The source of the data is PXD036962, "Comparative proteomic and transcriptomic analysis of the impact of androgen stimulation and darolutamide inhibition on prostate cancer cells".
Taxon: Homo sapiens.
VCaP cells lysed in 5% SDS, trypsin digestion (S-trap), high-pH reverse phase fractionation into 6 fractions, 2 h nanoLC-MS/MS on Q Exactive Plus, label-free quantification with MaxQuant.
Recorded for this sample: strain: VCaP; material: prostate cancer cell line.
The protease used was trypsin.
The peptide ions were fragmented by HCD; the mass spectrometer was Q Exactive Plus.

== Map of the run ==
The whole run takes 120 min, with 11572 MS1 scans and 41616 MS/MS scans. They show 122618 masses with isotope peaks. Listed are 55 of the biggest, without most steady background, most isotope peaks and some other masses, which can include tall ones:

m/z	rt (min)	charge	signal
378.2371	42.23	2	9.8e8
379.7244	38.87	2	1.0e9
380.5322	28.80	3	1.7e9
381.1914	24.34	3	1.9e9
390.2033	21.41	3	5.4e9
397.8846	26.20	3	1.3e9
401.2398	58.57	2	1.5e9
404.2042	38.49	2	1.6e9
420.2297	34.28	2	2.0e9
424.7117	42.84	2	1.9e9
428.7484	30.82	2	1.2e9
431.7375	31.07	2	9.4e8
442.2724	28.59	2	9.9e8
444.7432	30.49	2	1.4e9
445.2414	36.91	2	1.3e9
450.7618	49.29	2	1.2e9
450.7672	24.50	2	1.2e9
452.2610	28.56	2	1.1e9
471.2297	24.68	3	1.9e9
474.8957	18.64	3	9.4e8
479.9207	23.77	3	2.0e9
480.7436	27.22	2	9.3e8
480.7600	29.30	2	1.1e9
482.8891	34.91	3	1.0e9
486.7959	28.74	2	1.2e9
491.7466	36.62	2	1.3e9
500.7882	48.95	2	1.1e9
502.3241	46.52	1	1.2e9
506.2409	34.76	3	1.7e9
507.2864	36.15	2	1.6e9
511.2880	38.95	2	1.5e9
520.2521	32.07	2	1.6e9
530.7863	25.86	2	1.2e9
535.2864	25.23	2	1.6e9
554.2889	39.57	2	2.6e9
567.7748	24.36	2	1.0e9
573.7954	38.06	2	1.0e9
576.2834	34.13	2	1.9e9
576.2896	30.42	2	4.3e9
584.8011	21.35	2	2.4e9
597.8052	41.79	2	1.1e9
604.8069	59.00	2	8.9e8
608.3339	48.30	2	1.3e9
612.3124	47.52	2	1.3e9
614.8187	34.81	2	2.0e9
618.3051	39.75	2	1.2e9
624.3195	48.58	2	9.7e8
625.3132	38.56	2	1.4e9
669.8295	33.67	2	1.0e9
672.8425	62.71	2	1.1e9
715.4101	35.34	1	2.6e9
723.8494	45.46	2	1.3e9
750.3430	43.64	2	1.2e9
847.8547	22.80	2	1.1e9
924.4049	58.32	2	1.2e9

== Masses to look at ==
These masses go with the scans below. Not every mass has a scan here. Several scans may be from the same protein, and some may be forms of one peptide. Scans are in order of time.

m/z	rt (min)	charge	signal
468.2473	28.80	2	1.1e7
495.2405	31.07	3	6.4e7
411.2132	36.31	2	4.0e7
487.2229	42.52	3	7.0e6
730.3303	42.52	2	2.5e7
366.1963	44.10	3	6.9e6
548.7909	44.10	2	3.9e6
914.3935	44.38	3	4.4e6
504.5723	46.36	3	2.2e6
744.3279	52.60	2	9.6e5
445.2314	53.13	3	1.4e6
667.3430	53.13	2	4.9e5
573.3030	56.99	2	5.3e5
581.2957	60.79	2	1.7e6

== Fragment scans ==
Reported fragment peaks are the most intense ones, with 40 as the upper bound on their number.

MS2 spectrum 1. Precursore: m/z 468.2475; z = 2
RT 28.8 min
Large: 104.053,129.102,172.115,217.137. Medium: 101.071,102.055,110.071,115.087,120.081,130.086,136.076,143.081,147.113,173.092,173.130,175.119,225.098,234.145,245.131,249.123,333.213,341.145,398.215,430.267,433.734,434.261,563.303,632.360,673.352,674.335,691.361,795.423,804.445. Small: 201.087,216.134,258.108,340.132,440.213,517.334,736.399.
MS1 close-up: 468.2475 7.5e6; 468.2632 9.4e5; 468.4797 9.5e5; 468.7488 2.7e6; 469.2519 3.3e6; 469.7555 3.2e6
Ranked matches:
1) MLQETVSK: 0.99
Protein: GRIP and coiled-coil domain-containing protein 2 (GCC2, Q8IWJ2)
Peak identities:
mz,ion
101.071,immonium Q
102.055,immonium E
104.053,immonium M
129.102,y1-H2O
130.086,y1-NH3
147.113,y1
216.134,y2-H2O
217.137,a2
234.145,y2
245.131,b2
258.108,int(QE)
333.213,y3
434.261,y4
563.303,y5
673.352,y6-H2O
674.335,y6-NH3
691.361,y6
804.445,y7

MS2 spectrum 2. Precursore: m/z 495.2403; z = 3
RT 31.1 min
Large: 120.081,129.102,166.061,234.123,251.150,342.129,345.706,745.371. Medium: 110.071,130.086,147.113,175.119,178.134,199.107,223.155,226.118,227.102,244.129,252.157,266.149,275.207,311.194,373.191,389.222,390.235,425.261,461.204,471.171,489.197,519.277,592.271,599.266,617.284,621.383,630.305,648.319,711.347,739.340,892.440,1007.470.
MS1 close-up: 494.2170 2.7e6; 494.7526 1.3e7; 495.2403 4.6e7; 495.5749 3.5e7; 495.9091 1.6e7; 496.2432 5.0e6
Ranked matches:
1) LHPEDFPEEDKK: 0.99
Protein: NADH dehydrogenase [ubiquinone] 1 subunit C2 (NDUFC2, O95298)
Peak identities:
mz,ion
110.071,immonium H
120.081,immonium F
129.102,y1-H2O
130.086,y1-NH3
147.113,y1
199.107,int(PE-CO)
223.155,a2
227.102,int(PE)
244.129,int(DK)
251.150,b2
275.207,y2
342.129,int(PED)
373.191,y6²⁺
390.235,y3
471.171,int(PEED)
489.197,int(PEDF)
519.277,y4
592.271,b5
599.266,int(PEEDK)
617.284,y10²⁺
630.305,y5-H2O
648.319,y5
711.347,a6
739.340,b6
745.371,y6
892.440,y7
1007.470,y8

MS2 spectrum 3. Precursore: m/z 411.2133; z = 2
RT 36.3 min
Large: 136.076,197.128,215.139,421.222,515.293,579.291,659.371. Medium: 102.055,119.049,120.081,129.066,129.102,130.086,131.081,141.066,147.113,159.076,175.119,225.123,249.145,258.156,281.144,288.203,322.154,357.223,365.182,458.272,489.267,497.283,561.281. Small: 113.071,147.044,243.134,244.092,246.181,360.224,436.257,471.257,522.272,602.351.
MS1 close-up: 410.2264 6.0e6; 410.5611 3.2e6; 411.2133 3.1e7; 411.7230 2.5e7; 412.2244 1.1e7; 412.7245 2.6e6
Ranked matches:
1) ELGTVM[+15.9949]R: 0.99
Protein: Calmodulin-1 (CALM1, P0DP23) (or a close relative)
Peak identities:
mz,ion
102.055,a1
175.119,y1
215.139,a2
225.123,b2-H2O
243.134,b2
258.156,y2-CH4SO
281.144,y5-H2O²⁺
322.154,y2
357.223,y3-CH4SO
421.222,y3
458.272,y4-CH4SO
515.293,y5-CH4SO
522.272,y4
561.281,y5-H2O
579.291,y5

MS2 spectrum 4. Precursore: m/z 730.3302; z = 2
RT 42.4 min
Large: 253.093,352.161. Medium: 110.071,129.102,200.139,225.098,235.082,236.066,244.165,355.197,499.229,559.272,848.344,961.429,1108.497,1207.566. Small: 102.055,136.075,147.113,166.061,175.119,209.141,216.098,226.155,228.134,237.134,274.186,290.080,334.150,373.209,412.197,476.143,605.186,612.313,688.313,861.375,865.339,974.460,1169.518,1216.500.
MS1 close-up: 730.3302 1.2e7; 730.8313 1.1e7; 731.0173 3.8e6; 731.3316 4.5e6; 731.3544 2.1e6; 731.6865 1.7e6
Ranked matches:
1) DHVFLC[+57.0215]EGEEPK: 0.99
Protein: Jupiter microtubule associated homolog 2 (JPT2, Q9H910)
Peak identities:
mz,ion
102.055,immonium E
110.071,immonium H
129.102,y1-H2O
147.113,y1
209.141,int(HV-CO)
225.098,a2
226.155,y2-H2O
235.082,b2-H2O
237.134,int(HV)
244.165,y2
253.093,b2
290.080,int(C[+57.0215]E)
334.150,b3-H2O
352.161,b3
355.197,y3-H2O
373.209,y3
476.143,int(C[+57.0215]EGE)
499.229,b4
559.272,y5
612.313,b5
688.313,y6
848.344,y7
961.429,y8
1108.497,y9
1207.566,y10
1216.500,b10

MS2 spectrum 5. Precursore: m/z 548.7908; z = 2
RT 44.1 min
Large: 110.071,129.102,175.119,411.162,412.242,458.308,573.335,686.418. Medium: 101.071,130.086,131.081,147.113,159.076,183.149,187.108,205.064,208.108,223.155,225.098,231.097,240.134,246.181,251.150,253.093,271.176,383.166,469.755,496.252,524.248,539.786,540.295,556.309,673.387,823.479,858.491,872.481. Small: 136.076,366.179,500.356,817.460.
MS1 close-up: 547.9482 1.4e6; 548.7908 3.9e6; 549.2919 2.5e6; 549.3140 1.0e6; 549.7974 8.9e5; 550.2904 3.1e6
Ranked matches:
1) SADHLN[+0.9840]GLLR: 0.99
Protein: GRIP and coiled-coil domain-containing protein 2 (GCC2, Q8IWJ2) (or a close relative)
Peak identities:
mz,ion
110.071,immonium H
131.081,a2
159.076,b2
175.119,y1
223.155,int(HL-CO)
225.098,int(DH-CO)
251.150,int(HL)
253.093,int(DH)
271.176,y2-NH3
366.179,int(DHL)
383.166,a4
411.162,b4
412.242,y7²⁺
458.308,y4
469.755,y8²⁺
496.252,a5
524.248,b5
539.786,prec-H2O²⁺
556.309,y5-NH3
573.335,y5
686.418,y6
823.479,y7

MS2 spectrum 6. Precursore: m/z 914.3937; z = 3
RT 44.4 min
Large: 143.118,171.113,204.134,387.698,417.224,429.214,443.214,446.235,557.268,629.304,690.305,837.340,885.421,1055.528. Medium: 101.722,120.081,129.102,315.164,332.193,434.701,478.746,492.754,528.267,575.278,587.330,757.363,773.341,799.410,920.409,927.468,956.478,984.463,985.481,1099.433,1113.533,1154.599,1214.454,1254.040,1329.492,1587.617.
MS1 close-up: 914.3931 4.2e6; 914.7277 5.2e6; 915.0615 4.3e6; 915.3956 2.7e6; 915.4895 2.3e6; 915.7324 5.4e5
Ranked matches:
1) VAPYRPDQQVEEDDDFM[+15.9949]DENQGK: 0.99
Protein: Transcription elongation factor SPT6 (SUPT6H, Q7KZ85)
Peak identities:
mz,ion
120.081,immonium F
129.102,y1-H2O
143.118,a2
171.113,b2
204.134,y2
315.164,y3-NH3
332.193,y3
417.224,int(PYR)
446.235,y4
528.267,b9²⁺
557.268,y5-H2O
575.278,y5
587.330,b5
629.304,int(PYRPD)
690.305,y6
757.363,int(PYRPDQ)
773.341,y7-CH4SO
799.410,b7
837.340,y7
920.409,y8-CH4SO
927.468,b8
1055.528,b9
1099.433,y9
1154.599,b10
1214.454,y10
1329.492,y11

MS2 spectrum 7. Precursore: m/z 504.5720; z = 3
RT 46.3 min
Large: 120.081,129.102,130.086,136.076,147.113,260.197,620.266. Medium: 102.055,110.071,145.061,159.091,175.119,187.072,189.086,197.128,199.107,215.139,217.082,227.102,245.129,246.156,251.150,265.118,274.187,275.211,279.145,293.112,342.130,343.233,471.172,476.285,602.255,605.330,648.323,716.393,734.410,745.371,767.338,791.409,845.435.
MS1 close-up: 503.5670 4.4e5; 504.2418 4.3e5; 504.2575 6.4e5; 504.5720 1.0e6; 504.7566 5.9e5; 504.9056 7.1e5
Compared with scan 2, the neutral mass is about 28.00 Da heavier. Shared peaks include that scan's y1, y2, y5 and y6. Moved by the same mass: scan 2's b2 to 279.145, b5 to 620.266, b6 to 767.338.
Ranked matches:
1) [+27.9949]-LHPEDFPEEDKK: 0.85
2) other: 0.15
Protein: NADH dehydrogenase [ubiquinone] 1 subunit C2 (NDUFC2, O95298)
Peak identities:
mz,ion
102.055,immonium E
110.071,immonium H
120.081,immonium F
129.102,y1-H2O
130.086,y1-NH3
147.113,y1
199.107,int(PE-CO)
227.102,int(PE)
245.129,int(FP)
251.150,a2
275.211,y2
279.145,b2
342.130,int(PED)
471.172,int(PEED)
602.255,b5-H2O
620.266,b5
648.323,y5
745.371,y6
767.338,b6

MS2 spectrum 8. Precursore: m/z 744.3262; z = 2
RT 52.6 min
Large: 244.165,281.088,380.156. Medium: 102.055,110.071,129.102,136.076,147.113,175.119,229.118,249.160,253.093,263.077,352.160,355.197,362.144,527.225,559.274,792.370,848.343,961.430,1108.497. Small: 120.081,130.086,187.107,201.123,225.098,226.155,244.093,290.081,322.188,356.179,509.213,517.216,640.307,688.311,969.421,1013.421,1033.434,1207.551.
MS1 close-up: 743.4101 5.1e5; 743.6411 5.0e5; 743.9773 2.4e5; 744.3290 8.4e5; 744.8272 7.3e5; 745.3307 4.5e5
Relative to scan 4, this peptide measures about 27.99 Da heavier. The peaks in common include that scan's y1, y2, y5, y6, y7, y8 and y9. Shifted by that mass: scan 4's b2 to 281.088, b3 to 380.156, b4 to 527.225, b5 to 640.307.
Ranked matches:
1) [+27.9949]-DHVFLC[+57.0215]EGEEPK: 0.85
2) other: 0.15
Protein: Jupiter microtubule associated homolog 2 (JPT2, Q9H910)
Peak identities:
mz,ion
102.055,immonium E
110.071,immonium H
120.081,immonium F
129.102,y1-H2O
130.086,y1-NH3
147.113,y1
226.155,y2-H2O
244.165,y2
253.093,a2
263.077,b2-H2O
281.088,b2
290.081,int(C[+57.0215]E)
352.160,a3
355.197,y3-H2O
356.179,y3-NH3
362.144,b3-H2O
380.156,b3
509.213,b4-H2O
527.225,b4
559.274,y5
640.307,b5
688.311,y6
848.343,y7
961.430,y8
1108.497,y9

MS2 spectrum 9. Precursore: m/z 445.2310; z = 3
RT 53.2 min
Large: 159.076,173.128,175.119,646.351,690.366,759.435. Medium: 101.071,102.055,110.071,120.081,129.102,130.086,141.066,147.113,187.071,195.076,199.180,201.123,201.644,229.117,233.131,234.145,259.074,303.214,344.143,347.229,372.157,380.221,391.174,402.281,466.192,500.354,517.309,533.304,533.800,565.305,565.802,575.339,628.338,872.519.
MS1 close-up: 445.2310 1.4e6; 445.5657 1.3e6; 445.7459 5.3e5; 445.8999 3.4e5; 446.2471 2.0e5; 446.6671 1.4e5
Ranked matches:
1) DAQM[+15.9949]LIEDVKR: 0.99
Protein: Transcription elongation factor SPT6 (SUPT6H, Q7KZ85)
Peak identities:
mz,ion
101.071,immonium Q
102.055,immonium E
159.076,a2
175.119,y1
187.071,b2
201.644,y3²⁺
303.214,y2
344.143,int(EDV)
380.221,y6²⁺
402.281,y3
517.309,y4
565.305,y9-H2O²⁺
565.802,y9-NH3²⁺
628.338,y5-H2O
646.351,y5
759.435,y6
872.519,y7

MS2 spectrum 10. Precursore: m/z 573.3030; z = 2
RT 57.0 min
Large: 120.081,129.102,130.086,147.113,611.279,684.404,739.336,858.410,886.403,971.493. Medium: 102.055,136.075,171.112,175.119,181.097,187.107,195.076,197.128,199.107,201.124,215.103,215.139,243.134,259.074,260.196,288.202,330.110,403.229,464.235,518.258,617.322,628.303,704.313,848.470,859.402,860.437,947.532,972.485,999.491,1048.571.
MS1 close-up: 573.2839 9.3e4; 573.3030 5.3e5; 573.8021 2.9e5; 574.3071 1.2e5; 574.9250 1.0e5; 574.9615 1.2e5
Ranked matches:
1) ELRD[-18.0106]DQFLK: 0.40
2) ELRDD[-18.0106]QFLK: 0.40
3) other: 0.20
The peaks do not settle the modification site.
Protein: Transcription elongation factor SPT6 (SUPT6H, Q7KZ85)
Peak identities, assuming the first:
mz,ion
102.055,a1
120.081,immonium F
129.102,y1-H2O
130.086,y1-NH3
147.113,y1
215.139,a2
243.134,b2
260.196,y2
611.279,b5
739.336,b6
858.410,a7
886.403,b7
971.493,a8
999.491,b8

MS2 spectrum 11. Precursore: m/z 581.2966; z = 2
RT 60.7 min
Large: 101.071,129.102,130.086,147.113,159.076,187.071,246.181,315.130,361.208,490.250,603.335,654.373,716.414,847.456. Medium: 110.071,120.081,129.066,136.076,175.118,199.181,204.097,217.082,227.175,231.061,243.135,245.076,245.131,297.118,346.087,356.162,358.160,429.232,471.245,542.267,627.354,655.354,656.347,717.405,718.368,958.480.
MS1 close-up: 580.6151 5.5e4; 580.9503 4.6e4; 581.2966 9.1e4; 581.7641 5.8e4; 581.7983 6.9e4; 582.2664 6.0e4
Ranked matches:
1) DAQMLIEDVK: 0.99
Protein: Transcription elongation factor SPT6 (SUPT6H, Q7KZ85)
Peak identities:
mz,ion
101.071,immonium Q
129.102,y1-H2O
130.086,y1-NH3
147.113,y1
159.076,a2
187.071,b2
199.181,int(LI-CO)
217.082,int(ED-CO)
227.175,int(LI)
243.135,int(IE)
245.076,int(ED)
245.131,int(ML)
246.181,y2
297.118,b3-H2O
315.130,b3
358.160,int(IED)
361.208,y3
471.245,int(LIED)
490.250,y4
603.335,y5
716.414,y6
847.456,y7
958.480,y8-NH3

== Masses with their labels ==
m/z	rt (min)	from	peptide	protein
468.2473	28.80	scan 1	MLQETVSK	GCC2
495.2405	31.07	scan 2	LHPEDFPEEDKK	NDUFC2
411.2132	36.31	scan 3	ELGTVM[+15.9949]R	CALM1 (or a close relative)
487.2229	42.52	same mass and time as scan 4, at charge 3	DHVFLC[+57.0215]EGEEPK	JPT2
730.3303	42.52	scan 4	DHVFLC[+57.0215]EGEEPK	JPT2
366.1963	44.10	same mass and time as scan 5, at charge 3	SADHLN[+0.9840]GLLR	GCC2 (or a close relative)
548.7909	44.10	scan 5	SADHLN[+0.9840]GLLR	GCC2 (or a close relative)
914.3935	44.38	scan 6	VAPYRPDQQVEEDDDFM[+15.9949]DENQGK	SUPT6H
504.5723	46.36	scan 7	[+27.9949]-LHPEDFPEEDKK	NDUFC2
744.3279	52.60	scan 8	[+27.9949]-DHVFLC[+57.0215]EGEEPK	JPT2
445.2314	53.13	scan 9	DAQM[+15.9949]LIEDVKR	SUPT6H
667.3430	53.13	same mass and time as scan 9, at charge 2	DAQM[+15.9949]LIEDVKR	SUPT6H
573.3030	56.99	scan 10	ELRD[-18.0106]DQFLK (site uncertain)	SUPT6H
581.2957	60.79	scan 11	DAQMLIEDVK	SUPT6H

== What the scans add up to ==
- Scans 1 and 5: 2 peptides of GRIP and coiled-coil domain-containing protein 2 (GCC2, Q8IWJ2). These scans cover residues 1396-1403 and 1571-1580 of its 1684 residues. 1 of the peptides could also come from a close relative.
- Scans 6, 9, 10 and 11: 4 peptides of Transcription elongation factor SPT6 (SUPT6H, Q7KZ85). These scans cover residues 647-655, 755-777 and 856-866 of its 1726 residues.